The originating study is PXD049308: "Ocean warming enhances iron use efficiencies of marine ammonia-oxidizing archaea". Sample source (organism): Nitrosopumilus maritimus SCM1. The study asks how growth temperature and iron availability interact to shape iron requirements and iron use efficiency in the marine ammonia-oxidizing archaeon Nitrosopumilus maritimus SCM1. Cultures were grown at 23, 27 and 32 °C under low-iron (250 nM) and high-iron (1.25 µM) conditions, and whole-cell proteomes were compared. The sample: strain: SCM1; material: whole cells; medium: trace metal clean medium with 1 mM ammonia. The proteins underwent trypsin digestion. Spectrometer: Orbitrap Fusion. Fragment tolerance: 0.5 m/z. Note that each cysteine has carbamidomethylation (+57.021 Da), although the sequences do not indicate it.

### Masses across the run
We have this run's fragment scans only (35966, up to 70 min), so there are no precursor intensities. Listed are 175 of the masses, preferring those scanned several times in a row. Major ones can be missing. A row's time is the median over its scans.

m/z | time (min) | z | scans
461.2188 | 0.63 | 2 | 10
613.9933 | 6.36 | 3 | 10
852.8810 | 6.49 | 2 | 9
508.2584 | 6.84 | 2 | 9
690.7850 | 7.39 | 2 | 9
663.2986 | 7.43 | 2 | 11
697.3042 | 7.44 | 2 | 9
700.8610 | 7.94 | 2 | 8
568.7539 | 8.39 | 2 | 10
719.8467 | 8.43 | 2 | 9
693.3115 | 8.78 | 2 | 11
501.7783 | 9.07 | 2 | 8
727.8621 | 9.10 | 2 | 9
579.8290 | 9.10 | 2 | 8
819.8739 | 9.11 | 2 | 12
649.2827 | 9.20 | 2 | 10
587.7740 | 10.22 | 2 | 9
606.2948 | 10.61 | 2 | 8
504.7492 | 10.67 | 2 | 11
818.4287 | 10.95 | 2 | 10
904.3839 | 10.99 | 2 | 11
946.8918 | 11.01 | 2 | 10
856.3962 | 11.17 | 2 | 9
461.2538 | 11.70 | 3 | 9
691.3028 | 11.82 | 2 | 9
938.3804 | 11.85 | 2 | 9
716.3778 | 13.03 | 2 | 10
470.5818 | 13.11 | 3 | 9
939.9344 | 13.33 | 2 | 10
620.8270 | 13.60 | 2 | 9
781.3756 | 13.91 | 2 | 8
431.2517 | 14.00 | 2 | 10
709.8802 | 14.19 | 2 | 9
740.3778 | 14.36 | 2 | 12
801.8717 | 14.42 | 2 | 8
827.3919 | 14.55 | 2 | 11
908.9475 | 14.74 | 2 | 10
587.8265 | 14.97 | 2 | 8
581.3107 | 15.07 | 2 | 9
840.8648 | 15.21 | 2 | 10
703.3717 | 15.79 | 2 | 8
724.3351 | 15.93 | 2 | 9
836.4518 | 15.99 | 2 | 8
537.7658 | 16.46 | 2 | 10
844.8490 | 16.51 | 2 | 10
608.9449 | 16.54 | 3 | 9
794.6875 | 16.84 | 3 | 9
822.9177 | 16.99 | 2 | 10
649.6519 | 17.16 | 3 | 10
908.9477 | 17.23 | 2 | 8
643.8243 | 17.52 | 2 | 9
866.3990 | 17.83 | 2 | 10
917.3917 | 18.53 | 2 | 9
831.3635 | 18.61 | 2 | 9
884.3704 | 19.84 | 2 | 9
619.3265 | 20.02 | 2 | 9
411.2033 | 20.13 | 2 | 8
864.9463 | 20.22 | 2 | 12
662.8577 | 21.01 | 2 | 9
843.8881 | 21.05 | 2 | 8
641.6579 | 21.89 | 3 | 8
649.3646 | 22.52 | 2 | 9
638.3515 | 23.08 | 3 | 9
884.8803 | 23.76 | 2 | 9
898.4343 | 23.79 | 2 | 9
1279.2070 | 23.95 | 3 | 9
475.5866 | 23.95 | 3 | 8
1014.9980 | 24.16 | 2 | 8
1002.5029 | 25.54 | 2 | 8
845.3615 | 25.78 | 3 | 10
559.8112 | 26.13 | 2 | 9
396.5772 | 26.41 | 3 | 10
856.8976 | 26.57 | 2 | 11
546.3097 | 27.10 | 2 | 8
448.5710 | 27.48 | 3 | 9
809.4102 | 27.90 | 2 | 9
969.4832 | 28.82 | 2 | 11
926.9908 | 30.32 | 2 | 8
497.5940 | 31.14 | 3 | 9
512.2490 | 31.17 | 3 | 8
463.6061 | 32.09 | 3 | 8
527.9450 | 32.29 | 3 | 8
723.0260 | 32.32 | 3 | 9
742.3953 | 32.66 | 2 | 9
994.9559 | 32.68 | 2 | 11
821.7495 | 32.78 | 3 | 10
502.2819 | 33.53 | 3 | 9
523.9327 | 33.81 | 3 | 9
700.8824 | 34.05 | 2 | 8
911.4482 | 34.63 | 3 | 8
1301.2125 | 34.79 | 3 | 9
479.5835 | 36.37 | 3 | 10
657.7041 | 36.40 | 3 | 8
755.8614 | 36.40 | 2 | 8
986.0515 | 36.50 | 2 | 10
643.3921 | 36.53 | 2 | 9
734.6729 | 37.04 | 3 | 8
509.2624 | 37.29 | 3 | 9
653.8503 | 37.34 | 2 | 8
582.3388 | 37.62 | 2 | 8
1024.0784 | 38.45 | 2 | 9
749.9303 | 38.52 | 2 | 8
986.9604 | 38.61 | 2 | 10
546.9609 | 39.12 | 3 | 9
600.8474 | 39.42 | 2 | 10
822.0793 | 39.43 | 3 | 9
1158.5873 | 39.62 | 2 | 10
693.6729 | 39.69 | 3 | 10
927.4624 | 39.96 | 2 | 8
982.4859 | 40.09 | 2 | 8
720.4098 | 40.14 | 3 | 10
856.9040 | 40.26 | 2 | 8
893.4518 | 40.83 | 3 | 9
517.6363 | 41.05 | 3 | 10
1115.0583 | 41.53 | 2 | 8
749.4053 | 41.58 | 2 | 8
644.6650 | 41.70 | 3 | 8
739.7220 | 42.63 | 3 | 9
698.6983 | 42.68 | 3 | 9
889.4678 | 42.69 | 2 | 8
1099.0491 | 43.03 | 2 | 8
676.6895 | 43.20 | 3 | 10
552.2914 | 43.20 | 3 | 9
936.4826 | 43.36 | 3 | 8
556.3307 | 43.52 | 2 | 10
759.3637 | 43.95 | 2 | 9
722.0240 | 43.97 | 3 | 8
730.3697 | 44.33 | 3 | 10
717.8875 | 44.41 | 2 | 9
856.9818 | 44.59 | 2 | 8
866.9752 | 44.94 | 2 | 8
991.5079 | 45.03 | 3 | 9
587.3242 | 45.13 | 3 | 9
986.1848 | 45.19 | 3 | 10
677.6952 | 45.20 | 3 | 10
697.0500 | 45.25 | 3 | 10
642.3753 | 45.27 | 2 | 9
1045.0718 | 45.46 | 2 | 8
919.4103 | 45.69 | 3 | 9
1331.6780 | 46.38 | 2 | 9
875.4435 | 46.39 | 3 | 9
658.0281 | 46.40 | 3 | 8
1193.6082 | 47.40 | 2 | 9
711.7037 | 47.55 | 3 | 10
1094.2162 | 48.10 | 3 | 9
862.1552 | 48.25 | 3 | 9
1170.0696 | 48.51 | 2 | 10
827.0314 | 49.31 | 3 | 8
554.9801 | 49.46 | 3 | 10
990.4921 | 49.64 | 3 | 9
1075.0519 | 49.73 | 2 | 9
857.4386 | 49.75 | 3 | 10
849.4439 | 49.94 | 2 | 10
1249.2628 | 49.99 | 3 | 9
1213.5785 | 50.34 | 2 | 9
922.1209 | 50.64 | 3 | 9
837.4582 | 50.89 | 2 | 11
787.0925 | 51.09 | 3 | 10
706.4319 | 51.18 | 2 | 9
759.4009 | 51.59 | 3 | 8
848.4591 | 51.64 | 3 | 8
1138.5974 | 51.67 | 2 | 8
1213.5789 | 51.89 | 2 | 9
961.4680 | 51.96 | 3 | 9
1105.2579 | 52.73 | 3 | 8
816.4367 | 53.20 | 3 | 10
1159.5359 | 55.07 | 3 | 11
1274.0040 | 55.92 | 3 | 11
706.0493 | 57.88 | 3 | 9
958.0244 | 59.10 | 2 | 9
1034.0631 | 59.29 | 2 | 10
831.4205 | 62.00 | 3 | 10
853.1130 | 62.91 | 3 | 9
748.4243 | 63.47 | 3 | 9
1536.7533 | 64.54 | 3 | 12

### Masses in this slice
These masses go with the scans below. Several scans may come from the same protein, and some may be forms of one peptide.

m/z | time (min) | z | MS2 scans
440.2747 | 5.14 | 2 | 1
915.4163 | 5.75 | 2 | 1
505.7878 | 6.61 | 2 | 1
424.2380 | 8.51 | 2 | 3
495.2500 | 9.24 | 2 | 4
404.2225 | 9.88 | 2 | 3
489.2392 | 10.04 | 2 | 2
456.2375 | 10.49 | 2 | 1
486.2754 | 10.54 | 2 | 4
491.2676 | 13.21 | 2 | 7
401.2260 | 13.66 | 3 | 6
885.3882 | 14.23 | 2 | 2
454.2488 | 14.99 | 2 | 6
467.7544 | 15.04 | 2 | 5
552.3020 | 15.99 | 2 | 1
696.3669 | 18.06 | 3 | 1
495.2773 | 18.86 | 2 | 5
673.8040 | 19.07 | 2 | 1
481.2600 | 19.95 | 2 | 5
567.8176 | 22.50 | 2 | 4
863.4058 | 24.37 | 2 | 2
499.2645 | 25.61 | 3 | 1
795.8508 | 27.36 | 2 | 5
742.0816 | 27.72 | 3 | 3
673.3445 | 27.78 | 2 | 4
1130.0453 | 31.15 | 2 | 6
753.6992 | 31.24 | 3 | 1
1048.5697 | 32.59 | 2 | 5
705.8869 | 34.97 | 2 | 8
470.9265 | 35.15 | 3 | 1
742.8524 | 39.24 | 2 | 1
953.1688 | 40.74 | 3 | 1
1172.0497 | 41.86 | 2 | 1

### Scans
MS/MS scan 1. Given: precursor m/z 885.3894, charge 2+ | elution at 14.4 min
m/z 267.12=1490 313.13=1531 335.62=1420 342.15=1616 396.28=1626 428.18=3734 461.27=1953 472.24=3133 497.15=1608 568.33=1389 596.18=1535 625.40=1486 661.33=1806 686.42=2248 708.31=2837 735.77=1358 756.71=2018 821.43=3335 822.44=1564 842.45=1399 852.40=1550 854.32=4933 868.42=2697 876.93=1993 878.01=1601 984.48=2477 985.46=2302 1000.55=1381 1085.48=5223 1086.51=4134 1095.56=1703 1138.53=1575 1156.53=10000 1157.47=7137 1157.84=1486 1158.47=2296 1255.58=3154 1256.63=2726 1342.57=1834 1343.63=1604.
Identified fragments:
| m/z | ion |
|---|---|
| 461.27 | y4 |
| 661.33 | y6 |
| 821.43 | y7 |
| 984.48 | y8 |
| 1085.48 | y9 |
| 1156.53 | y10 |
| 1255.58 | y11 |
| 1342.57 | y12 |
| 428.18 | b5 |
| 1138.53 | y10-18 |
| 497.15 | b6-18 |
| 596.18 | b7-18 |
| 822.44 | y7+i |
| 1086.51 | y9+i |
| 1157.47 | y10+i |
| 1256.63 | y11+i |
| 1343.63 | y12+i |
Peptide: DSGPASVATYCAEEQGK, 0.99
Source protein: DSBA oxidoreductase (Nmar_1143, A9A5N4)

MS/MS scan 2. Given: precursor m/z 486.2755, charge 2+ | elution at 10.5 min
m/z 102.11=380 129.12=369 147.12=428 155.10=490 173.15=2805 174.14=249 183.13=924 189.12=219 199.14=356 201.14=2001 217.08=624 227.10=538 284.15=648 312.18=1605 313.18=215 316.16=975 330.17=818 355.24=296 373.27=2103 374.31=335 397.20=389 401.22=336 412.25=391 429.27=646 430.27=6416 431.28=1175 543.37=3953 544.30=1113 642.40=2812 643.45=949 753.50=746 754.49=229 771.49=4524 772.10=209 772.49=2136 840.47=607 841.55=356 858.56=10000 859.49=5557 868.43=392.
Identified fragments:
| m/z | ion |
|---|---|
| 147.12 | y1 |
| 373.27 | y3 |
| 430.27 | y4 |
| 543.37 | y5 |
| 642.40 | y6 |
| 771.49 | y7 |
| 858.56 | y8 |
| 201.14 | b2 |
| 330.17 | b3 |
| 429.27 | b4 |
| 129.12 | y1-18 |
| 355.24 | y3-18 |
| 753.50 | y7-18 |
| 840.47 | y8-18 |
| 183.13 | b2-18 |
| 312.18 | b3-18 |
| 173.15 | a2 |
| 401.22 | a4 |
| 374.31 | y3+i |
| 431.28 | y4+i |
| 544.30 | y5+i |
| 643.45 | y6+i |
| 859.49 | y8+i |
Peptide: ISEVIGPEK, 0.99
Source protein: Glutamate dehydrogenase (Nmar_1312, A9A2G9)

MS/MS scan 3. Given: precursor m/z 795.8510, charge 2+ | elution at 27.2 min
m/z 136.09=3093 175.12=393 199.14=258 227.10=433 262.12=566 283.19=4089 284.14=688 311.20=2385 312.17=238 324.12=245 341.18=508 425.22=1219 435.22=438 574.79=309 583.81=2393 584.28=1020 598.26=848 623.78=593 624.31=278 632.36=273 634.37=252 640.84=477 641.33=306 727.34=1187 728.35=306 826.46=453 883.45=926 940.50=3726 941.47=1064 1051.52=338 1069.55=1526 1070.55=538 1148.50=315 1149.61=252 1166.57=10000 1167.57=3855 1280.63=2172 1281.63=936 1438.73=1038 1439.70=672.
Identified fragments:
| m/z | ion |
|---|---|
| 175.12 | y1 |
| 435.22 | y3 |
| 598.26 | y4 |
| 727.34 | y5 |
| 826.46 | y6 |
| 883.45 | y7 |
| 940.50 | y8 |
| 1069.55 | y9 |
| 1166.57 | y10 |
| 583.81 | y10^2 |
| 1280.63 | y11 |
| 640.84 | y11^2 |
| 311.20 | b2 |
| 425.22 | b3 |
| 1051.52 | y9-18 |
| 1148.50 | y10-18 |
| 574.79 | y10-18^2 |
| 634.37 | b5-17 |
| 283.19 | a2 |
| 728.35 | y5+i |
| 941.47 | y8+i |
| 1070.55 | y9+i |
| 1167.57 | y10+i |
| 1281.63 | y11+i |
Peptide: YFNPEGGVEYMER, 0.99
Source protein: Glutamate dehydrogenase (Nmar_1312, A9A2G9)

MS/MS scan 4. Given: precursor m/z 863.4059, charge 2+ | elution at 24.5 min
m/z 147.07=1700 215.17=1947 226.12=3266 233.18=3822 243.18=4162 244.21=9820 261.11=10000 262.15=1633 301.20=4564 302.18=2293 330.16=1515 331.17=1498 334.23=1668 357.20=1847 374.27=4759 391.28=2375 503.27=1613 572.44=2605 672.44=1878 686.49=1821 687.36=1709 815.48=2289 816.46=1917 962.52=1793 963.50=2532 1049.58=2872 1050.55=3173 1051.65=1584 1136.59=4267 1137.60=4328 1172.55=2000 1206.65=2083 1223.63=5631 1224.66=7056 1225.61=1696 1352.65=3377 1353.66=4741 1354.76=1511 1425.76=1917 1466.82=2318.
Identified fragments:
| m/z | ion |
|---|---|
| 147.07 | y1 |
| 244.21 | y2 |
| 357.20 | y3 |
| 572.44 | y6 |
| 686.49 | y7 |
| 815.48 | y8 |
| 962.52 | y9 |
| 1049.58 | y10 |
| 1136.59 | y11 |
| 1223.63 | y12 |
| 1352.65 | y13 |
| 261.11 | b2 |
| 374.27 | b3 |
| 503.27 | b4 |
| 226.12 | y2-18 |
| 1206.65 | y12-17 |
| 243.18 | b2-18 |
| 233.18 | a2 |
Peptide: MELESSSFENGGTIPK, 0.99
Source protein: PEBP family protein (Nmar_0074, A9A113)

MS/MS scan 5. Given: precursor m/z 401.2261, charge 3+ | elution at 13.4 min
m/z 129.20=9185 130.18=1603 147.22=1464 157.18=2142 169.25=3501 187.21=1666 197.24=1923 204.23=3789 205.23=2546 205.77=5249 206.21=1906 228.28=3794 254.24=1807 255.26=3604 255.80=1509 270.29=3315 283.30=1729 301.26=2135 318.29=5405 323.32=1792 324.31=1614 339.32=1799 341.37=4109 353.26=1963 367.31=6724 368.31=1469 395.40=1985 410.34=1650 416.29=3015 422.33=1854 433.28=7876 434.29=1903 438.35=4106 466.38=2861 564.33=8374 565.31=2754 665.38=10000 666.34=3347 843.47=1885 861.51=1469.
Identified fragments:
| m/z | ion |
|---|---|
| 147.22 | y1 |
| 204.23 | y2 |
| 318.29 | y3 |
| 433.28 | y4 |
| 564.33 | y5 |
| 665.38 | y6 |
| 861.51 | y8 |
| 228.28 | b2 |
| 341.37 | b3 |
| 438.35 | b4 |
| 129.20 | y1-18 |
| 187.21 | y2-17 |
| 301.26 | y3-17 |
| 416.29 | y4-17 |
| 843.47 | y8-18 |
| 422.33 | y8-18^2 |
| 323.32 | b3-18 |
| 395.40 | precursor-18^3 |
| 434.29 | y4+i |
| 565.31 | y5+i |
| 666.34 | y6+i |
Peptide: VKIPVTMDNGK, 0.99
Source protein: Glutamate dehydrogenase (Nmar_1312, A9A2G9)

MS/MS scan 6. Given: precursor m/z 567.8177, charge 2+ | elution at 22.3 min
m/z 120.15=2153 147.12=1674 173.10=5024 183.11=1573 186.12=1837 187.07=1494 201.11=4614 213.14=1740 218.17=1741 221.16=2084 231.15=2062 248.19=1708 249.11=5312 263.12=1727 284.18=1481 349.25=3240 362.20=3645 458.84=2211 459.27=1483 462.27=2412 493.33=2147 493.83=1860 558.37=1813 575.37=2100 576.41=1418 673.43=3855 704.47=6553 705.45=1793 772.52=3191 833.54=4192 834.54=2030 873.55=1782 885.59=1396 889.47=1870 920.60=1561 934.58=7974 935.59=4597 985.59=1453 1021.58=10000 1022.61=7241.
Identified fragments:
| m/z | ion |
|---|---|
| 147.12 | y1 |
| 248.19 | y2 |
| 349.25 | y3 |
| 462.27 | y4 |
| 575.37 | y5 |
| 704.47 | y6 |
| 833.54 | y7 |
| 934.58 | y8 |
| 1021.58 | y9 |
| 201.11 | b2 |
| 673.43 | b6 |
| 231.15 | y2-17 |
| 558.37 | y5-17 |
| 458.84 | y8-18^2 |
| 183.11 | b2-18 |
| 284.18 | b3-18 |
| 173.10 | a2 |
| 705.45 | y6+i |
| 834.54 | y7+i |
| 935.59 | y8+i |
| 1022.61 | y9+i |
Peptide: ISTEELLTTK, 0.99
Source protein: Glutamate dehydrogenase (Nmar_1312, A9A2G9)

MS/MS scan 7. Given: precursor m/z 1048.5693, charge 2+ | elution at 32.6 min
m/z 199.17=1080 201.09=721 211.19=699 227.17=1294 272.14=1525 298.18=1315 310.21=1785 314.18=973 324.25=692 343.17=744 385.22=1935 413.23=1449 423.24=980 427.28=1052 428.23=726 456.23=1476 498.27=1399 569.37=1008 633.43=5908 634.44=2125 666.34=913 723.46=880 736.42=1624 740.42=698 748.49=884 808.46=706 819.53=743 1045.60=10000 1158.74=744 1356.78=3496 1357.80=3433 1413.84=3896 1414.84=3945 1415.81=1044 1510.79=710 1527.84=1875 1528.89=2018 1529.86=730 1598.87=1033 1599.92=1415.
Identified fragments:
| m/z | ion |
|---|---|
| 310.21 | y2 |
| 423.24 | y3 |
| 633.43 | y5 |
| 748.49 | y6 |
| 1045.60 | y9 |
| 1158.74 | y10 |
| 1356.78 | y12 |
| 1413.84 | y13 |
| 1527.84 | y14 |
| 1598.87 | y15 |
| 227.17 | b2 |
| 298.18 | b3 |
| 427.28 | b4 |
| 498.27 | b5 |
| 569.37 | b6 |
| 740.42 | b8 |
| 1510.79 | y14-17 |
| 666.34 | b7-17 |
| 723.46 | b8-17 |
| 199.17 | a2 |
| 634.44 | y5+i |
| 1357.80 | y12+i |
| 1414.84 | y13+i |
| 1528.89 | y14+i |
Peptide: IIAEAANGPTLPEADPIIYK, 0.99
Source protein: Glutamate dehydrogenase (Nmar_1312, A9A2G9)

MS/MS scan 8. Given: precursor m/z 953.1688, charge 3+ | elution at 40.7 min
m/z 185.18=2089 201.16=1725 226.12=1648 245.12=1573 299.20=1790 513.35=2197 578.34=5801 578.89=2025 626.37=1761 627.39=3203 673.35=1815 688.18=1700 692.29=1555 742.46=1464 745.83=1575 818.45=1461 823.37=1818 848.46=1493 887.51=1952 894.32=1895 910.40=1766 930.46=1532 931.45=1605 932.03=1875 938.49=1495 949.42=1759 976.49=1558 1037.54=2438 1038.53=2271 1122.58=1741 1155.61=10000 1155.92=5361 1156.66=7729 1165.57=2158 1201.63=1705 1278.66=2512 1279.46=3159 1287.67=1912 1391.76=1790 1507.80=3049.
Identified fragments:
| m/z | ion |
|---|---|
| 930.46 | y8 |
| 1155.61 | y11 |
| 578.34 | y11^2 |
| 1278.66 | y23^2 |
| 201.16 | b2 |
| 673.35 | b6 |
| 887.51 | b8 |
| 1391.76 | b12 |
| 745.83 | b13^2 |
Peptide: ISTEELLTTKCDVLVPGALENQIDAK, 0.90
Source protein: Glutamate dehydrogenase (Nmar_1312, A9A2G9)

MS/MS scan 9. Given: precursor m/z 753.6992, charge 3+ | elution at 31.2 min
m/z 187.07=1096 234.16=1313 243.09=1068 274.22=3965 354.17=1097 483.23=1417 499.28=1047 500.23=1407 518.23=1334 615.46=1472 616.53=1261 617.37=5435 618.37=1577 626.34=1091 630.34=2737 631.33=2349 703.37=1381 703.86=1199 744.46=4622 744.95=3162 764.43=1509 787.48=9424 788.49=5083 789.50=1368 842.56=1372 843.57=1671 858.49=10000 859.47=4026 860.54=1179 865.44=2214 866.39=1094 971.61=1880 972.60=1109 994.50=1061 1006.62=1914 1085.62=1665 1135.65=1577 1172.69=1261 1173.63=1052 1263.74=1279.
Identified fragments:
| m/z | ion |
|---|---|
| 617.37 | y5 |
| 764.43 | y6 |
| 865.44 | y7 |
| 994.50 | y8 |
| 703.37 | y12^2 |
| 626.34 | b7 |
| 618.37 | y5+i |
| 866.39 | y7+i |
Peptide: GVIDAGLEVPANEETFPSEER, 0.90
Source protein: Large ribosomal subunit protein uL18 (rpl18, A9A595)

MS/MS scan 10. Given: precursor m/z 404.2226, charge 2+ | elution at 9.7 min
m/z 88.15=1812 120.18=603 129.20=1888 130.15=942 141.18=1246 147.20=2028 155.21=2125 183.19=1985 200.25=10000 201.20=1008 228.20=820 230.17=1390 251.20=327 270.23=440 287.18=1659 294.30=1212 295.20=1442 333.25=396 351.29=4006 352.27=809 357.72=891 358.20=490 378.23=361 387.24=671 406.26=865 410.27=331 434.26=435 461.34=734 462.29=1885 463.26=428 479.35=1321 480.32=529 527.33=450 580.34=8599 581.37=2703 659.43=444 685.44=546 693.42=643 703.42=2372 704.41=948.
Identified fragments:
| m/z | ion |
|---|---|
| 147.20 | y1 |
| 294.30 | y2 |
| 351.29 | y3 |
| 479.35 | y4 |
| 580.34 | y5 |
| 693.42 | y6 |
| 228.20 | b2 |
| 129.20 | y1-18 |
| 333.25 | y3-18 |
| 461.34 | y4-18 |
| 462.29 | y4-17 |
| 200.25 | a2 |
| 120.18 | F immonium |
| 352.27 | y3+i |
| 463.26 | y4-17+i |
| 480.32 | y4+i |
| 581.37 | y5+i |
Peptide: NITQGFK, 0.99
Source protein: Glutamate dehydrogenase (Nmar_1312, A9A2G9)

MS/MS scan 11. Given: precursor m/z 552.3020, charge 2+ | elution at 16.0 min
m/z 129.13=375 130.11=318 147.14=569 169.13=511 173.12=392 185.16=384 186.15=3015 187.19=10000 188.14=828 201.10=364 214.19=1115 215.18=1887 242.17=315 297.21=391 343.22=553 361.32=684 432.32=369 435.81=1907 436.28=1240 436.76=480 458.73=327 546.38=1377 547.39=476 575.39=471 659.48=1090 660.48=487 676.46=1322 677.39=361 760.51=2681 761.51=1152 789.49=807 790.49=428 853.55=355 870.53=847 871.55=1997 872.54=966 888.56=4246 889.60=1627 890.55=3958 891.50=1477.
Identified fragments:
| m/z | ion |
|---|---|
| 147.14 | y1 |
| 575.39 | y5 |
| 676.46 | y6 |
| 789.49 | y7 |
| 890.55 | y8 |
| 214.19 | b2 |
| 129.13 | y1-18 |
| 297.21 | b3-18 |
| 186.15 | a2 |
| 677.39 | y6+i |
| 790.49 | y7+i |
| 891.50 | y8+i |
Peptide: NVTITGIEEK, 0.99
Source protein: Bifunctional thiamine biosynthesis protein ThiDN (Nmar_0542, A9A225)

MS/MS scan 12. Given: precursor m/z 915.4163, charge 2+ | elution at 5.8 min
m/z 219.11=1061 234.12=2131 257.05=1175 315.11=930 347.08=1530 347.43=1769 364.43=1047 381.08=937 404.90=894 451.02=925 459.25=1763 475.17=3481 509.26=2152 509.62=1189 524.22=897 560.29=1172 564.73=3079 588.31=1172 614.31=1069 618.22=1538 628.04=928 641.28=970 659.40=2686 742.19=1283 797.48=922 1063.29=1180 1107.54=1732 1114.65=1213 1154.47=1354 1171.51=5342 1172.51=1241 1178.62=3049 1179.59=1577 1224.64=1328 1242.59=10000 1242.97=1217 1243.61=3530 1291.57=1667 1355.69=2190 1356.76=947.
Identified fragments:
| m/z | ion |
|---|---|
| 347.43 | y3 |
| 659.40 | y6 |
| 1171.51 | b10 |
| 1154.47 | b10-17 |
| 1172.51 | b10+i |
Peptide: M(ox)TSSCCVTNNLQASLK, 0.60; none of these, 0.40

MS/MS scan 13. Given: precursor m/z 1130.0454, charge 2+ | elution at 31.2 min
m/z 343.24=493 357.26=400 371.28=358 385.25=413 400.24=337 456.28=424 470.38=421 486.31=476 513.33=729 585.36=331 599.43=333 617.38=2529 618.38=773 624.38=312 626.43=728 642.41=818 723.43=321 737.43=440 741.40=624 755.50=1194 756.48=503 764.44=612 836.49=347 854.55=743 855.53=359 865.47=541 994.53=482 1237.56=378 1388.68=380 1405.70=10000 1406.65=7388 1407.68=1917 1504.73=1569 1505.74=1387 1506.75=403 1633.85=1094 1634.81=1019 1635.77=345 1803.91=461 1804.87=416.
The same neutral mass as scan 9, in a different charge state and at about the same time. Recurring here: that scan's b7, y5, y6, y7 and y8.
Identified fragments:
| m/z | ion |
|---|---|
| 617.38 | y5 |
| 764.44 | y6 |
| 865.47 | y7 |
| 994.53 | y8 |
| 1237.56 | y10 |
| 1405.70 | y12 |
| 1504.73 | y13 |
| 1633.85 | y14 |
| 1803.91 | y16 |
| 385.25 | b4 |
| 456.28 | b5 |
| 513.33 | b6 |
| 626.43 | b7 |
| 755.50 | b8 |
| 854.55 | b9 |
| 599.43 | y5-18 |
| 1388.68 | y12-17 |
| 737.43 | b8-18 |
| 836.49 | b9-18 |
| 357.26 | a4 |
| 618.38 | y5+i |
| 756.48 | b8+i |
| 855.53 | b9+i |
| 1406.65 | y12+i |
| 1505.74 | y13+i |
| 1634.81 | y14+i |
| 1804.87 | y16+i |
Peptide: GVIDAGLEVPANEETFPSEER, 0.99
Source protein: Large ribosomal subunit protein uL18 (rpl18, A9A595)

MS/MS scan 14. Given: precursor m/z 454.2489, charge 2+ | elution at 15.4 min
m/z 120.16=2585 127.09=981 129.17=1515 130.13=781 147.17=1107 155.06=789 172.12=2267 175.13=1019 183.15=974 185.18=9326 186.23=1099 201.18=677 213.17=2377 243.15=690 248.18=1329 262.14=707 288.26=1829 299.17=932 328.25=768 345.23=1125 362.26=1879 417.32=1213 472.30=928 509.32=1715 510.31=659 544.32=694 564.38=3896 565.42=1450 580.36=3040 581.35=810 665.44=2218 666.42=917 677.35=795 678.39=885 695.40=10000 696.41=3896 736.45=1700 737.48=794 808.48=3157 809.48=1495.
Identified fragments:
| m/z | ion |
|---|---|
| 147.17 | y1 |
| 248.18 | y2 |
| 362.26 | y3 |
| 509.32 | y4 |
| 580.36 | y5 |
| 695.40 | y6 |
| 808.48 | y7 |
| 213.17 | b2 |
| 328.25 | b3 |
| 129.17 | y1-18 |
| 345.23 | y3-17 |
| 677.35 | y6-18 |
| 678.39 | y6-17 |
| 185.18 | a2 |
| 120.16 | F immonium |
| 510.31 | y4+i |
| 581.35 | y5+i |
| 696.41 | y6+i |
| 809.48 | y7+i |
Peptide: VLDAFNTK, 0.99
Source protein: Glutamate dehydrogenase (Nmar_1312, A9A2G9)

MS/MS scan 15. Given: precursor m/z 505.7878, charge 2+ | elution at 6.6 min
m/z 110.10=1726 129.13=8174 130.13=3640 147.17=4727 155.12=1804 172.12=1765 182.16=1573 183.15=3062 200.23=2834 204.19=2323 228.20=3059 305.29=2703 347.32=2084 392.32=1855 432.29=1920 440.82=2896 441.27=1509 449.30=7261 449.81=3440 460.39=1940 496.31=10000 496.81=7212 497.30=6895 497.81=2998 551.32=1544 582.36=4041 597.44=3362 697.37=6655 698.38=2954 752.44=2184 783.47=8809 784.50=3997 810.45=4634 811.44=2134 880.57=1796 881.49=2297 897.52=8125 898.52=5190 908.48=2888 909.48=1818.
Identified fragments:
| m/z | ion |
|---|---|
| 147.17 | y1 |
| 347.32 | y3 |
| 460.39 | y4 |
| 597.44 | y5 |
| 783.47 | y7 |
| 392.32 | y7^2 |
| 897.52 | y8 |
| 449.30 | y8^2 |
| 228.20 | b2 |
| 551.32 | b5 |
| 129.13 | y1-18 |
| 880.57 | y8-17 |
| 200.23 | a2 |
| 496.31 | precursor-18^2 |
| 110.10 | H immonium |
| 784.50 | y7+i |
| 898.52 | y8+i |
Peptide: INGEHLTVK, 0.99
Source protein: Large ribosomal subunit protein uL18 (rpl18, A9A595)

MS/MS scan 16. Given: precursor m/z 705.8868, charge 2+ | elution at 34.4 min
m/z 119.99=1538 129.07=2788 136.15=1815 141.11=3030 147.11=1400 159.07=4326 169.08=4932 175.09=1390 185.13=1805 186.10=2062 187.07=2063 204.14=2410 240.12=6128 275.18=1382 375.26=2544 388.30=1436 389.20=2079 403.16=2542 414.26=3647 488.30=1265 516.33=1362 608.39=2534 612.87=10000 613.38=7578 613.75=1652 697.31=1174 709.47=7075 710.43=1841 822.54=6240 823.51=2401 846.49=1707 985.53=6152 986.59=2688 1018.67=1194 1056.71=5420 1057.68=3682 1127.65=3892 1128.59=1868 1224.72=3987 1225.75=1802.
Identified fragments:
| m/z | ion |
|---|---|
| 147.11 | y1 |
| 204.14 | y2 |
| 275.18 | y3 |
| 388.30 | y4 |
| 608.39 | y6 |
| 709.47 | y7 |
| 822.54 | y8 |
| 985.53 | y9 |
| 1056.71 | y10 |
| 1127.65 | y11 |
| 1224.72 | y12 |
| 612.87 | y12^2 |
| 187.07 | b2 |
| 129.07 | y1-18 |
| 186.10 | y2-18 |
| 169.08 | b2-18 |
| 159.07 | a2 |
| 136.15 | Y immonium |
| 710.43 | y7+i |
| 823.51 | y8+i |
| 986.59 | y9+i |
| 1057.68 | y10+i |
| 1128.59 | y11+i |
| 1225.75 | y12+i |
Peptide: SVPAAYLTGYLAGK, 0.99
Source protein: Large ribosomal subunit protein uL18 (rpl18, A9A595)

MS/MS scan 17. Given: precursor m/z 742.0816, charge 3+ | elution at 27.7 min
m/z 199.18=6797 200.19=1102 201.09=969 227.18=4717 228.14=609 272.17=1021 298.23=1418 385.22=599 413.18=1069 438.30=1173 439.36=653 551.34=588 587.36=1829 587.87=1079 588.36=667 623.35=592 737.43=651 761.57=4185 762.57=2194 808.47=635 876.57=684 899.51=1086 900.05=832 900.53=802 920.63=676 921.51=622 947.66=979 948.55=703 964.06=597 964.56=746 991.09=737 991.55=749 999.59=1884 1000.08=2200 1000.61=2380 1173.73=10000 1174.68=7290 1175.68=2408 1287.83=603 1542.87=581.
Against scan 7, this peptide measures about 128.10 Da heavier. Recurring here: scan 7's b2 and b3. Moved by the same mass: scan 7's y2 to 438.30 (y3 here), y5 to 761.57 (y6 here), y6 to 876.57 (y7 here), y9 to 1173.73 (y10 here).
Identified fragments:
| m/z | ion |
|---|---|
| 438.30 | y3 |
| 761.57 | y6 |
| 876.57 | y7 |
| 947.66 | y8 |
| 1173.73 | y10 |
| 587.36 | y10^2 |
| 899.51 | y17^2 |
| 964.06 | y18^2 |
| 999.59 | y19^2 |
| 227.18 | b2 |
| 298.23 | b3 |
| 920.63 | b10-18 |
| 1542.87 | b16-18 |
| 199.18 | a2 |
| 762.57 | y6+i |
| 948.55 | y8+i |
| 1174.68 | y10+i |
Peptide: IIAEAANGPTLPEADPIIYKK, 0.90
Source protein: Glutamate dehydrogenase (Nmar_1312, A9A2G9)

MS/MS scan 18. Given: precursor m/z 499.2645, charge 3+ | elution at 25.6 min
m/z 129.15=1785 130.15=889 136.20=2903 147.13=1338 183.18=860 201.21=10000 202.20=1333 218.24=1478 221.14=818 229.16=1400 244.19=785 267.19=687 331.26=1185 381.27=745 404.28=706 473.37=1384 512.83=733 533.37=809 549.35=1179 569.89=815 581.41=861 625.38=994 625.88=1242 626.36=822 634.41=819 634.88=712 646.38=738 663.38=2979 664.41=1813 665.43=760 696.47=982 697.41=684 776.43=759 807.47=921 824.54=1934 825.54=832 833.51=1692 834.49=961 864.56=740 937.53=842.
Identified fragments:
| m/z | ion |
|---|---|
| 147.13 | y1 |
| 218.24 | y2 |
| 331.26 | y3 |
| 581.41 | y5 |
| 696.47 | y6 |
| 824.54 | y7 |
| 937.53 | y8 |
| 512.83 | y9^2 |
| 569.89 | y10^2 |
| 634.41 | y11^2 |
| 229.16 | b2 |
| 129.15 | y1-18 |
| 807.47 | y7-17 |
| 625.38 | y11-18^2 |
| 201.21 | a2 |
| 825.54 | y7+i |
Peptide: DLENSIQDHIIAK, 0.99
Source protein: PEBP family protein (Nmar_0074, A9A113)

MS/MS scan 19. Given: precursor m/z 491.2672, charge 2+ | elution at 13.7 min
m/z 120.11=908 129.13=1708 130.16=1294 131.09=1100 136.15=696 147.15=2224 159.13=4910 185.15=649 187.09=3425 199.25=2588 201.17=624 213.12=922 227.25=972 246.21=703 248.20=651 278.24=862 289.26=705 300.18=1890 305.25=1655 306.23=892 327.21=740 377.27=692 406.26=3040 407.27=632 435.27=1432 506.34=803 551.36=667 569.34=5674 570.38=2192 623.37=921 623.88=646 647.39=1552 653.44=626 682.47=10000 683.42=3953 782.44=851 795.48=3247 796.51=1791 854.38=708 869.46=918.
Identified fragments:
| m/z | ion |
|---|---|
| 147.15 | y1 |
| 248.20 | y2 |
| 305.25 | y3 |
| 406.26 | y4 |
| 569.34 | y5 |
| 682.47 | y6 |
| 795.48 | y7 |
| 187.09 | b2 |
| 300.18 | b3 |
| 129.13 | y1-18 |
| 551.36 | y5-18 |
| 159.13 | a2 |
| 136.15 | Y immonium |
| 407.27 | y4+i |
| 570.38 | y5+i |
| 683.42 | y6+i |
| 796.51 | y7+i |
Peptide: DAILYTGTK, 0.99
Source protein: Large ribosomal subunit protein uL18 (rpl18, A9A595)

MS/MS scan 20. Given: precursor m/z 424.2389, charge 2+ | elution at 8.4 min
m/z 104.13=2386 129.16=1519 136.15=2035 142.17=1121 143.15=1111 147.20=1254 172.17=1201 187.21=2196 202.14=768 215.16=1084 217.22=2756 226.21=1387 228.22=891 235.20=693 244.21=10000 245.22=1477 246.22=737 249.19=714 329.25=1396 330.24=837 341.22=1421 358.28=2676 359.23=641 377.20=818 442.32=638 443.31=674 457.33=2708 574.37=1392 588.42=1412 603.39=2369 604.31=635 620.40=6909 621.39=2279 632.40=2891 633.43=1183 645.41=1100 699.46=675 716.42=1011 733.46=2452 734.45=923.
Identified fragments:
| m/z | ion |
|---|---|
| 147.20 | y1 |
| 244.21 | y2 |
| 358.28 | y3 |
| 457.33 | y4 |
| 620.40 | y5 |
| 733.46 | y6 |
| 228.22 | b3 |
| 604.31 | b6 |
| 129.16 | y1-18 |
| 226.21 | y2-18 |
| 341.22 | y3-17 |
| 603.39 | y5-17 |
| 716.42 | y6-17 |
| 136.15 | Y immonium |
| 359.23 | y3+i |
| 621.39 | y5+i |
| 734.45 | y6+i |
Peptide: GGIYVNPK, 0.99
Source protein: Glutamate dehydrogenase (Nmar_1312, A9A2G9)

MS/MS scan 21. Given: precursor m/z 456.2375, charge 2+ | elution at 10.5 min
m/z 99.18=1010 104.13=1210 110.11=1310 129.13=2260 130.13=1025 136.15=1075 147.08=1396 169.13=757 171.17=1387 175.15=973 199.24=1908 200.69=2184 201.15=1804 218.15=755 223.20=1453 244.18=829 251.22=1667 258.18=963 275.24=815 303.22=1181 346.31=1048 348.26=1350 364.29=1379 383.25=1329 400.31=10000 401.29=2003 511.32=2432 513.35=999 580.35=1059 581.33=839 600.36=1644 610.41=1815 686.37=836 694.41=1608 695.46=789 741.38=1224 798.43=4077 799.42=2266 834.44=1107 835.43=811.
Identified fragments:
| m/z | ion |
|---|---|
| 147.08 | y1 |
| 348.26 | y3 |
| 511.32 | y4 |
| 610.41 | y5 |
| 741.38 | y6 |
| 798.43 | y7 |
| 171.17 | b2 |
| 129.13 | y1-18 |
| 383.25 | b4-18 |
| 104.13 | M immonium |
| 136.15 | Y immonium |
| 799.42 | y7+i |
Peptide: IGMVYNSK, 0.99
Source protein: Bifunctional thiamine biosynthesis protein ThiDN (Nmar_0542, A9A225)

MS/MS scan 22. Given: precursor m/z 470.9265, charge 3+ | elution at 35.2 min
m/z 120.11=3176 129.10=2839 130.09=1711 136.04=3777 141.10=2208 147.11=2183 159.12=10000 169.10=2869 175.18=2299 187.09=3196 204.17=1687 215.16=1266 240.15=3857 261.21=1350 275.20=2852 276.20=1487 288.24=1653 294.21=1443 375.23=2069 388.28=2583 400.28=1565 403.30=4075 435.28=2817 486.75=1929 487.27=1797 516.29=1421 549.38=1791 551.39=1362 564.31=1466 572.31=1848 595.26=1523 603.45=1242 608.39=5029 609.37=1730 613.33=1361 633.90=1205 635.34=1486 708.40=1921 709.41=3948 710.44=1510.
Same neutral mass as scan 16, in a different charge state. Recurring here: that scan's b2, y1, y2, y3, y4, y6, y7 and y12^2.
Identified fragments:
| m/z | ion |
|---|---|
| 147.11 | y1 |
| 204.17 | y2 |
| 275.20 | y3 |
| 388.28 | y4 |
| 551.39 | y5 |
| 608.39 | y6 |
| 709.41 | y7 |
| 564.31 | y11^2 |
| 613.33 | y12^2 |
| 187.09 | b2 |
| 129.10 | y1-18 |
| 169.10 | b2-18 |
| 159.12 | a2 |
| 136.04 | Y immonium |
| 609.37 | y6+i |
| 710.44 | y7+i |
Peptide: SVPAAYLTGYLAGK, 0.99
Source protein: Large ribosomal subunit protein uL18 (rpl18, A9A595)

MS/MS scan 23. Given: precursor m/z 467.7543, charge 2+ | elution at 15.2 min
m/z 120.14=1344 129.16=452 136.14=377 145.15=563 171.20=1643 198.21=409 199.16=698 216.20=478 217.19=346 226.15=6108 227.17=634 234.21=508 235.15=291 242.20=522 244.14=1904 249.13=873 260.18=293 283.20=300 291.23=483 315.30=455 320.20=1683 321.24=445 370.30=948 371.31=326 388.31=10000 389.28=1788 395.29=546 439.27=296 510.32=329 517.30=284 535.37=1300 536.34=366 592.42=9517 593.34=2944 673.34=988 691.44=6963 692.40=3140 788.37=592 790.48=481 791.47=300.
Identified fragments:
| m/z | ion |
|---|---|
| 234.21 | y2 |
| 291.23 | y3 |
| 388.31 | y4 |
| 535.37 | y5 |
| 592.42 | y6 |
| 691.44 | y7 |
| 790.48 | y8 |
| 439.27 | y9^2 |
| 145.15 | b2 |
| 244.14 | b3 |
| 788.37 | b9 |
| 129.16 | y1-18 |
| 370.30 | y4-18 |
| 517.30 | y5-18 |
| 226.15 | b3-18 |
| 315.30 | a4 |
| 673.34 | y7-18 or a8 |
| 120.14 | F immonium |
| 389.28 | y4+i |
| 536.34 | y5+i |
| 593.34 | y6+i |
| 692.40 | y7+i |
| 791.47 | y8+i |
Peptide: GSVVGFPGSK, 0.99
Source protein: Glutamate dehydrogenase (Nmar_1312, A9A2G9)

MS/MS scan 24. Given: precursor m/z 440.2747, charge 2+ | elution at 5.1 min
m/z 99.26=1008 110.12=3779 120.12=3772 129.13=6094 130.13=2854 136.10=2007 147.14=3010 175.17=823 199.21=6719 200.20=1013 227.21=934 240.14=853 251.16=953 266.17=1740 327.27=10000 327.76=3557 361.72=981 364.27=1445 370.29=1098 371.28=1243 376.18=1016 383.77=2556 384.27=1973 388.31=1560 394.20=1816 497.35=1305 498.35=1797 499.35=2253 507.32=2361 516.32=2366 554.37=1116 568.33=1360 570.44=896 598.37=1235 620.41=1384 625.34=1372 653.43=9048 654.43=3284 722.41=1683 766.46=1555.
Identified fragments:
| m/z | ion |
|---|---|
| 147.14 | y1 |
| 388.31 | y3 |
| 516.32 | y4 |
| 653.43 | y5 |
| 327.27 | y5^2 |
| 766.46 | y6 |
| 383.77 | y6^2 |
| 227.21 | b2 |
| 364.27 | b3 |
| 620.41 | b5 |
| 129.13 | y1-18 |
| 370.29 | y3-18 |
| 371.28 | y3-17 |
| 498.35 | y4-18 |
| 499.35 | y4-17 |
| 199.21 | a2 |
| 110.12 | H immonium |
| 654.43 | y5+i |
Peptide: IIHQQLK, 0.99
Source protein: Bifunctional thiamine biosynthesis protein ThiDN (Nmar_0542, A9A225)

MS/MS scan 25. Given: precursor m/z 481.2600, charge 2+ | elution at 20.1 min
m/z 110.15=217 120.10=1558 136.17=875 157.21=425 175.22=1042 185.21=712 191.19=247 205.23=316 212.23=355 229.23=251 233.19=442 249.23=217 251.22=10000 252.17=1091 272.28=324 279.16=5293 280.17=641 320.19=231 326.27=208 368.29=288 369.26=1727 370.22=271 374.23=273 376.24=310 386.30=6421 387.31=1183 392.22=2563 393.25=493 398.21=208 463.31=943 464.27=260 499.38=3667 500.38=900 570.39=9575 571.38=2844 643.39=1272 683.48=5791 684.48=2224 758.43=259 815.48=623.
Identified fragments:
| m/z | ion |
|---|---|
| 175.22 | y1 |
| 386.30 | y3 |
| 499.38 | y4 |
| 570.39 | y5 |
| 683.48 | y6 |
| 279.16 | b2 |
| 392.22 | b3 |
| 463.31 | b4 |
| 157.21 | y1-18 |
| 272.28 | y2-17 |
| 368.29 | y3-18 |
| 369.26 | y3-17 |
| 374.23 | b3-18 |
| 251.22 | a2 |
| 136.17 | Y immonium |
| 370.22 | y3-17+i |
| 387.31 | y3+i |
| 393.25 | b3+i |
| 464.27 | b4+i |
| 500.38 | y4+i |
| 571.38 | y5+i |
| 684.48 | y6+i |
Peptide: DYLAIPNR, 0.99
Source protein: Glutamate dehydrogenase (Nmar_1312, A9A2G9)

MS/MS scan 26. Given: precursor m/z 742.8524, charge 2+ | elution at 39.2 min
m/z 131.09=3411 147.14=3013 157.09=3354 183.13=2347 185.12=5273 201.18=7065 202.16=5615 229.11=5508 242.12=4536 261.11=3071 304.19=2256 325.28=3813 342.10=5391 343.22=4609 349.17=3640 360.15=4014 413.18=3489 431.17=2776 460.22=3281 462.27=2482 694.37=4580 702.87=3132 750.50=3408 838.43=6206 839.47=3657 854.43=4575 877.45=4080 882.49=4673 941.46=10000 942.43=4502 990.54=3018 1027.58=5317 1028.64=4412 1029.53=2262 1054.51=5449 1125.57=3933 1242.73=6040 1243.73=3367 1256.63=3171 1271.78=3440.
Identified fragments:
| m/z | ion |
|---|---|
| 147.14 | y1 |
| 854.43 | y6 |
| 941.46 | y7 |
| 1054.51 | y8 |
| 1125.57 | y9 |
| 1256.63 | y10 |
| 229.11 | b2 |
| 360.15 | b3 |
| 431.17 | b4 |
| 462.27 | y7-18^2 |
| 342.10 | b3-18 |
| 413.18 | b4-18 |
| 201.18 | a2 |
| 942.43 | y7+i |
Peptide: EVMALSSWM(ox)TWK, 0.85; EVMALSSWMTW(ox)K, 0.10
The fragments leave the site open.
Source protein: Glutamate dehydrogenase (Nmar_1312, A9A2G9)

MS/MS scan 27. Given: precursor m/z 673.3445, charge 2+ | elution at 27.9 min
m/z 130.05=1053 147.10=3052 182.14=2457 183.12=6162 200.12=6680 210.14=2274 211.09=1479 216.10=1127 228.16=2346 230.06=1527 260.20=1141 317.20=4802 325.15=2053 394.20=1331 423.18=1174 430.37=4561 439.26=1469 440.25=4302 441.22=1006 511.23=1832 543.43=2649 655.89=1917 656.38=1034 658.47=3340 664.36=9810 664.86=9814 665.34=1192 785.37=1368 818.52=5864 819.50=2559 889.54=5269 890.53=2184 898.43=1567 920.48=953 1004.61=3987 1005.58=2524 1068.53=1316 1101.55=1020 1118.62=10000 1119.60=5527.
Identified fragments:
| m/z | ion |
|---|---|
| 147.10 | y1 |
| 260.20 | y2 |
| 317.20 | y3 |
| 430.37 | y4 |
| 543.43 | y5 |
| 658.47 | y6 |
| 818.52 | y7 |
| 889.54 | y8 |
| 1004.61 | y9 |
| 1118.62 | y10 |
| 228.16 | b2 |
| 130.05 | y1-17 |
| 1101.55 | y10-17 |
| 210.14 | b2-18 |
| 325.15 | b3-17 |
| 439.26 | b4-18 |
| 440.25 | b4-17 |
| 511.23 | b5-17 |
| 785.37 | b7-18 |
| 898.43 | b8-18 |
| 1068.53 | b10-18 |
| 200.12 | a2 |
| 664.36 | precursor-18^2 |
| 441.22 | b4-17+i |
| 819.50 | y7+i |
| 890.53 | y8+i |
| 1005.58 | y9+i |
| 1119.60 | y10+i |
Peptide: QVNDACDILGIK, 0.99
Source protein: Glutamate dehydrogenase (Nmar_1312, A9A2G9)

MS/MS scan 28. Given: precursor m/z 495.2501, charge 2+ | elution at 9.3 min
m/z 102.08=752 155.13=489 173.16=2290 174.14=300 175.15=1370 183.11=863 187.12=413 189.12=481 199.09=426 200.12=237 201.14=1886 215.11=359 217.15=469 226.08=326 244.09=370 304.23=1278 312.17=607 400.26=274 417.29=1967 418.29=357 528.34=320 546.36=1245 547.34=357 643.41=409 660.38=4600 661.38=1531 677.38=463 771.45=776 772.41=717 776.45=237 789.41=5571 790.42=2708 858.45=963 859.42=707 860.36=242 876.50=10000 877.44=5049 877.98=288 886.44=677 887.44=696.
Identified fragments:
| m/z | ion |
|---|---|
| 175.15 | y1 |
| 304.23 | y2 |
| 417.29 | y3 |
| 546.36 | y4 |
| 660.38 | y5 |
| 789.41 | y6 |
| 876.50 | y7 |
| 201.14 | b2 |
| 400.26 | y3-17 |
| 528.34 | y4-18 |
| 643.41 | y5-17 |
| 771.45 | y6-18 |
| 858.45 | y7-18 |
| 183.11 | b2-18 |
| 312.17 | b3-18 |
| 173.16 | a2 |
| 418.29 | y3+i |
| 547.34 | y4+i |
| 661.38 | y5+i |
| 790.42 | y6+i |
| 877.44 | y7+i |
Peptide: LSENELER, 0.99
Source protein: Glutamate dehydrogenase (Nmar_1312, A9A2G9)

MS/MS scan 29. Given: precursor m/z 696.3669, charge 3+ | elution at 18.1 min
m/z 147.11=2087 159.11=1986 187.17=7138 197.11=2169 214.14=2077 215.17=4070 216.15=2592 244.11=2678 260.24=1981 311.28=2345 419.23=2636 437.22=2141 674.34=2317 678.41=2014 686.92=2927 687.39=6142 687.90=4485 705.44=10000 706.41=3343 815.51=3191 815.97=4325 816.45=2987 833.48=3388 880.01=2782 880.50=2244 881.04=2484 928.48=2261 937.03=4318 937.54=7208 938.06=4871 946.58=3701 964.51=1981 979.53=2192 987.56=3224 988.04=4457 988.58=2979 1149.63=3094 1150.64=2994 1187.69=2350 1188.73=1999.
Identified fragments:
| m/z | ion |
|---|---|
| 147.11 | y1 |
| 705.44 | y7 |
| 833.48 | y8 |
| 946.58 | y9 |
| 1187.69 | y11 |
| 815.51 | y15^2 |
| 880.01 | y16^2 |
| 937.03 | y17^2 |
| 987.56 | y18^2 |
| 215.17 | b2 |
| 244.11 | y2-18 |
| 197.11 | b2-18 |
| 311.28 | b3-18 |
| 187.17 | a2 |
| 706.41 | y7+i |
| 1188.73 | y11+i |
Peptide: ITNENTQVQILKPGMTGDK, 0.99
Source protein: Large ribosomal subunit protein uL18 (rpl18, A9A595)

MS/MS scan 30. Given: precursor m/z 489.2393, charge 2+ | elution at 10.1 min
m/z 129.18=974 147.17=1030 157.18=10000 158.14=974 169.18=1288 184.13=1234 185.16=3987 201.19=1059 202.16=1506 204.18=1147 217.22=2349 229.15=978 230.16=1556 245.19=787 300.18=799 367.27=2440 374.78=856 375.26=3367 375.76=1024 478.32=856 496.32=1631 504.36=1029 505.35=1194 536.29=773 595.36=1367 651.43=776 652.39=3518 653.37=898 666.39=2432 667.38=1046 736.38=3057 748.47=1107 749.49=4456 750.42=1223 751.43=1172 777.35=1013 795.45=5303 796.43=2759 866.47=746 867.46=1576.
Identified fragments:
| m/z | ion |
|---|---|
| 147.17 | y1 |
| 217.22 | y4^2 |
| 504.36 | y5 |
| 651.43 | y6 |
| 748.47 | y7 |
| 374.78 | y7^2 |
| 230.16 | b2 |
| 129.18 | y1-18 |
| 202.16 | a2 |
Peptide: NDPFANATK, 0.90
Source protein: Glutamate dehydrogenase (Nmar_1312, A9A2G9)

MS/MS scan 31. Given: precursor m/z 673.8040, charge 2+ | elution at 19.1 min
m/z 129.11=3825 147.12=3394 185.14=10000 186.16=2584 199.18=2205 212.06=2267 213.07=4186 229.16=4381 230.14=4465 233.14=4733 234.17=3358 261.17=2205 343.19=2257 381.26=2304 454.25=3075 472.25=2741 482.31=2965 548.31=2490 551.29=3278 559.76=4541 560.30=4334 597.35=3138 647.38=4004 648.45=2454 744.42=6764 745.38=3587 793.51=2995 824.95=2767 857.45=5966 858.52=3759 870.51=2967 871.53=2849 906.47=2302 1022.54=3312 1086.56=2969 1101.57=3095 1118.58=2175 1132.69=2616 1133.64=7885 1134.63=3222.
Identified fragments:
| m/z | ion |
|---|---|
| 147.12 | y1 |
| 381.26 | y3 |
| 482.31 | y4 |
| 597.35 | y5 |
| 744.42 | y6 |
| 857.45 | y7 |
| 1086.56 | y9 |
| 261.17 | b2 |
| 129.11 | y1-18 |
| 472.25 | b4-18 |
| 233.14 | a2 |
| 745.38 | y6+i |
| 858.52 | y7+i |
Peptide: EMTQIM(ox)DTFSK, 0.99
Source protein: Glutamate dehydrogenase (Nmar_1312, A9A2G9)

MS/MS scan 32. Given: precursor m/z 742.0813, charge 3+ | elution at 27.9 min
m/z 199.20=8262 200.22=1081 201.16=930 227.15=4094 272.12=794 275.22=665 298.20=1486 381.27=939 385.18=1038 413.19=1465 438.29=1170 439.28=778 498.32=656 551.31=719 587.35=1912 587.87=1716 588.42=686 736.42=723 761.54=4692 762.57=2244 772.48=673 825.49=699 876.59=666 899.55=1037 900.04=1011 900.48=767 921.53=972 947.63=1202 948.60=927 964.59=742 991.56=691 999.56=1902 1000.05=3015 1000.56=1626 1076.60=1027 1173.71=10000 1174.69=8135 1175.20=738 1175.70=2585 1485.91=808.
The same precursor as scan 17 and at about the same time. Recurring here: scan 17's y3, y6, y7, y8, y10, y10^2, y17^2 and y19^2.
Identified fragments:
| m/z | ion |
|---|---|
| 275.22 | y2 |
| 438.29 | y3 |
| 761.54 | y6 |
| 381.27 | y6^2 |
| 876.59 | y7 |
| 947.63 | y8 |
| 1076.60 | y9 |
| 1173.71 | y10 |
| 587.35 | y10^2 |
| 899.55 | y17^2 |
| 999.56 | y19^2 |
| 227.15 | b2 |
| 298.20 | b3 |
| 498.32 | b5 |
| 921.53 | b10-17 |
| 199.20 | a2 |
| 736.42 | precursor-18^3 |
| 762.57 | y6+i |
| 948.60 | y8+i |
| 1174.69 | y10+i |
Peptide: IIAEAANGPTLPEADPIIYKK, 0.99
Source protein: Glutamate dehydrogenase (Nmar_1312, A9A2G9)

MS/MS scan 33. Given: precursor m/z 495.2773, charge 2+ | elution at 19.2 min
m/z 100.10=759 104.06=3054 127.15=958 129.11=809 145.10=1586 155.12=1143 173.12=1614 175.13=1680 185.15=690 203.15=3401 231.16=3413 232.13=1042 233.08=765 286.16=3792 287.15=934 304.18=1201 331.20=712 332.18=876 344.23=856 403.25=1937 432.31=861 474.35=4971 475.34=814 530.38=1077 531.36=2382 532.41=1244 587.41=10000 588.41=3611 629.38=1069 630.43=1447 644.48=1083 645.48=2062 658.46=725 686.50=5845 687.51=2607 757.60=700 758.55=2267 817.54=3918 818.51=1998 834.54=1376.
Identified fragments:
| m/z | ion |
|---|---|
| 175.13 | y1 |
| 474.35 | y4 |
| 587.41 | y5 |
| 686.50 | y6 |
| 817.54 | y7 |
| 173.12 | b2 |
| 155.12 | b2-18 |
| 286.16 | b3-18 |
| 145.10 | a2 |
| 658.46 | a7 |
| 304.18 | y2 or b3 |
| 403.25 | y3 or b4 |
| 104.06 | M immonium |
| 475.34 | y4+i |
| 588.41 | y5+i |
| 687.51 | y6+i |
| 818.51 | y7+i |
Peptide: ATMVLAVER, 0.99
Source protein: Glutamate dehydrogenase (Nmar_1312, A9A2G9)

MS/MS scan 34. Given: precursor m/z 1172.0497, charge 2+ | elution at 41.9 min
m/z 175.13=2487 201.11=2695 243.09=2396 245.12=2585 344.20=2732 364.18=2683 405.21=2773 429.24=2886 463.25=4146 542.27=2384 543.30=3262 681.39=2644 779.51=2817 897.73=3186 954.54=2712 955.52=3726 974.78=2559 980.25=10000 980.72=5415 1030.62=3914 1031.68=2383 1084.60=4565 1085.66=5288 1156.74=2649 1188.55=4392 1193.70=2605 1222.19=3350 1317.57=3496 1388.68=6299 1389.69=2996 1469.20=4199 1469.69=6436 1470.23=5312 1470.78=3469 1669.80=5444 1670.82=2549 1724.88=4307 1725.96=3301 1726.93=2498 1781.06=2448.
Identified fragments:
| m/z | ion |
|---|---|
| 681.39 | y5 |
| 954.54 | y8 |
| 1188.55 | y10 |
| 1317.57 | y11 |
| 1388.68 | y12 |
| 1669.80 | y15 |
| 955.52 | b9 |
| 1389.69 | b13 |
| 405.21 | y3-18 |
| 542.27 | b5-18 |
| 1670.82 | y15+i |
Peptide: SEITENPAIAESFSSVEEFEK, 0.90
Source protein: Binding-protein-dependent transport systems inner membrane component (Nmar_0719, A9A4C6)

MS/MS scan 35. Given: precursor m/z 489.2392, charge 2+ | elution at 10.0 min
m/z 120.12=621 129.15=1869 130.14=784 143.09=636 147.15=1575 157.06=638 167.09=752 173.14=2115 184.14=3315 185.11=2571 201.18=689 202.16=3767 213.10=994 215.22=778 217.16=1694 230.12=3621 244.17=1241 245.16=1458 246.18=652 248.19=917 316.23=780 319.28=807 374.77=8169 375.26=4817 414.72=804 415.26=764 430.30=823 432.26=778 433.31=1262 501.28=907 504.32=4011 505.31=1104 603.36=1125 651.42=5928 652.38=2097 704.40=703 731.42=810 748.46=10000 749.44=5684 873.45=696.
Same precursor as scan 30 and at about the same time. The peaks in common include that scan's b2, y1, y4^2, y5, y6, y7 and y7^2.
Identified fragments:
| m/z | ion |
|---|---|
| 147.15 | y1 |
| 248.19 | y2 |
| 319.28 | y3 |
| 433.31 | y4 |
| 217.16 | y4^2 |
| 504.32 | y5 |
| 651.42 | y6 |
| 748.46 | y7 |
| 374.77 | y7^2 |
| 432.26 | y8^2 |
| 230.12 | b2 |
| 129.15 | y1-18 |
| 415.26 | y4-18 |
| 731.42 | y7-17 |
| 213.10 | b2-17 |
| 202.16 | a2 |
| 120.12 | F immonium |
| 505.31 | y5+i |
| 652.38 | y6+i |
| 749.44 | y7+i |
Peptide: NDPFANATK, 0.99
Source protein: Glutamate dehydrogenase (Nmar_1312, A9A2G9)

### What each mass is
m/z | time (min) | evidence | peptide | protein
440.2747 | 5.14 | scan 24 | IIHQQLK | Bifunctional thiamine biosynthesis protein ThiDN (A9A225)
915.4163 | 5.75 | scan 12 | M(ox)TSSCCVTNNLQASLK (uncertain) | -
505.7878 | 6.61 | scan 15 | INGEHLTVK | rpl18
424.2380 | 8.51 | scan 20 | GGIYVNPK | Glutamate dehydrogenase (A9A2G9)
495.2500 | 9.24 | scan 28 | LSENELER | Glutamate dehydrogenase (A9A2G9)
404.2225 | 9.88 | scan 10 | NITQGFK | Glutamate dehydrogenase (A9A2G9)
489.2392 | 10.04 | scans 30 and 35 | NDPFANATK | Glutamate dehydrogenase (A9A2G9)
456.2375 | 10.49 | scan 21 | IGMVYNSK | Bifunctional thiamine biosynthesis protein ThiDN (A9A225)
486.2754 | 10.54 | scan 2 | ISEVIGPEK | Glutamate dehydrogenase (A9A2G9)
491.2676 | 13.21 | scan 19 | DAILYTGTK | rpl18
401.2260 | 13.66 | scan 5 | VKIPVTMDNGK | Glutamate dehydrogenase (A9A2G9)
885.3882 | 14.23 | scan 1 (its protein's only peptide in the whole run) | DSGPASVATYCAEEQGK | DSBA oxidoreductase (A9A5N4) (rests on one peptide)
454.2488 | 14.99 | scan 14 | VLDAFNTK | Glutamate dehydrogenase (A9A2G9)
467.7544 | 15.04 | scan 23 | GSVVGFPGSK | Glutamate dehydrogenase (A9A2G9)
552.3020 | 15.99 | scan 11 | NVTITGIEEK | Bifunctional thiamine biosynthesis protein ThiDN (A9A225)
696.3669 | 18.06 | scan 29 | ITNENTQVQILKPGMTGDK | rpl18
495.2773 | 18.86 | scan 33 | ATMVLAVER | Glutamate dehydrogenase (A9A2G9)
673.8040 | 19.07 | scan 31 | EMTQIM(ox)DTFSK | Glutamate dehydrogenase (A9A2G9)
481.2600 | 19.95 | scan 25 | DYLAIPNR | Glutamate dehydrogenase (A9A2G9)
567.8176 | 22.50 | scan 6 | ISTEELLTTK | Glutamate dehydrogenase (A9A2G9)
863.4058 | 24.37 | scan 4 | MELESSSFENGGTIPK | PEBP family protein (A9A113)
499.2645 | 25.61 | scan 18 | DLENSIQDHIIAK | PEBP family protein (A9A113)
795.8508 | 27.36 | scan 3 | YFNPEGGVEYMER | Glutamate dehydrogenase (A9A2G9)
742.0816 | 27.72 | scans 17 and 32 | IIAEAANGPTLPEADPIIYKK | Glutamate dehydrogenase (A9A2G9)
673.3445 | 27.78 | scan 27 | QVNDACDILGIK | Glutamate dehydrogenase (A9A2G9)
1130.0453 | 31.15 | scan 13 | GVIDAGLEVPANEETFPSEER | rpl18
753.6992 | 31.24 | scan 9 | GVIDAGLEVPANEETFPSEER | rpl18
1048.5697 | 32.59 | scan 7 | IIAEAANGPTLPEADPIIYK | Glutamate dehydrogenase (A9A2G9)
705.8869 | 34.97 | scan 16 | SVPAAYLTGYLAGK | rpl18
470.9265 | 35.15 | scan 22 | SVPAAYLTGYLAGK | rpl18
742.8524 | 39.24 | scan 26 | EVMALSSWM(ox)TWK (site uncertain) | Glutamate dehydrogenase (A9A2G9)
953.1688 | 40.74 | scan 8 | ISTEELLTTKCDVLVPGALENQIDAK | Glutamate dehydrogenase (A9A2G9)
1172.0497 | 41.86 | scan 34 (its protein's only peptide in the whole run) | SEITENPAIAESFSSVEEFEK | Binding-protein-dependent transport systems inner membrane component (A9A4C6) (rests on one peptide)

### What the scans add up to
- Scans 2, 3, 5, 6, 7, 8, 10, 14, 17, 20, 23, 25, 26, 27, 28, 30, 31, 32, 33 and 35: 18 peptides of Glutamate dehydrogenase (Nmar_1312, A9A2G9). These scans cover residues 4-24, 30-37, 41-51, 75-99, 112-119, 123-130, 139-147, 160-170, 274-283, 285-310, 319-339, 382-388 and 404-420 of its 424 residues.
- Scans 4 and 18: 2 peptides of PEBP family protein (Nmar_0074, A9A113). These scans cover residues 1-16 and 127-139 of its 149 residues.
- Scans 9, 13, 15, 16, 19, 22 and 29: 5 peptides of Large ribosomal subunit protein uL18 (rpl18, A9A595). These scans cover residues 35-53, 74-87, 96-104 and 116-145 of its 160 residues.
- Scans 11, 21 and 24: 3 peptides of Bifunctional thiamine biosynthesis protein ThiDN (Nmar_0542, A9A225). These scans cover residues 75-82, 86-92 and 167-176 of its 432 residues.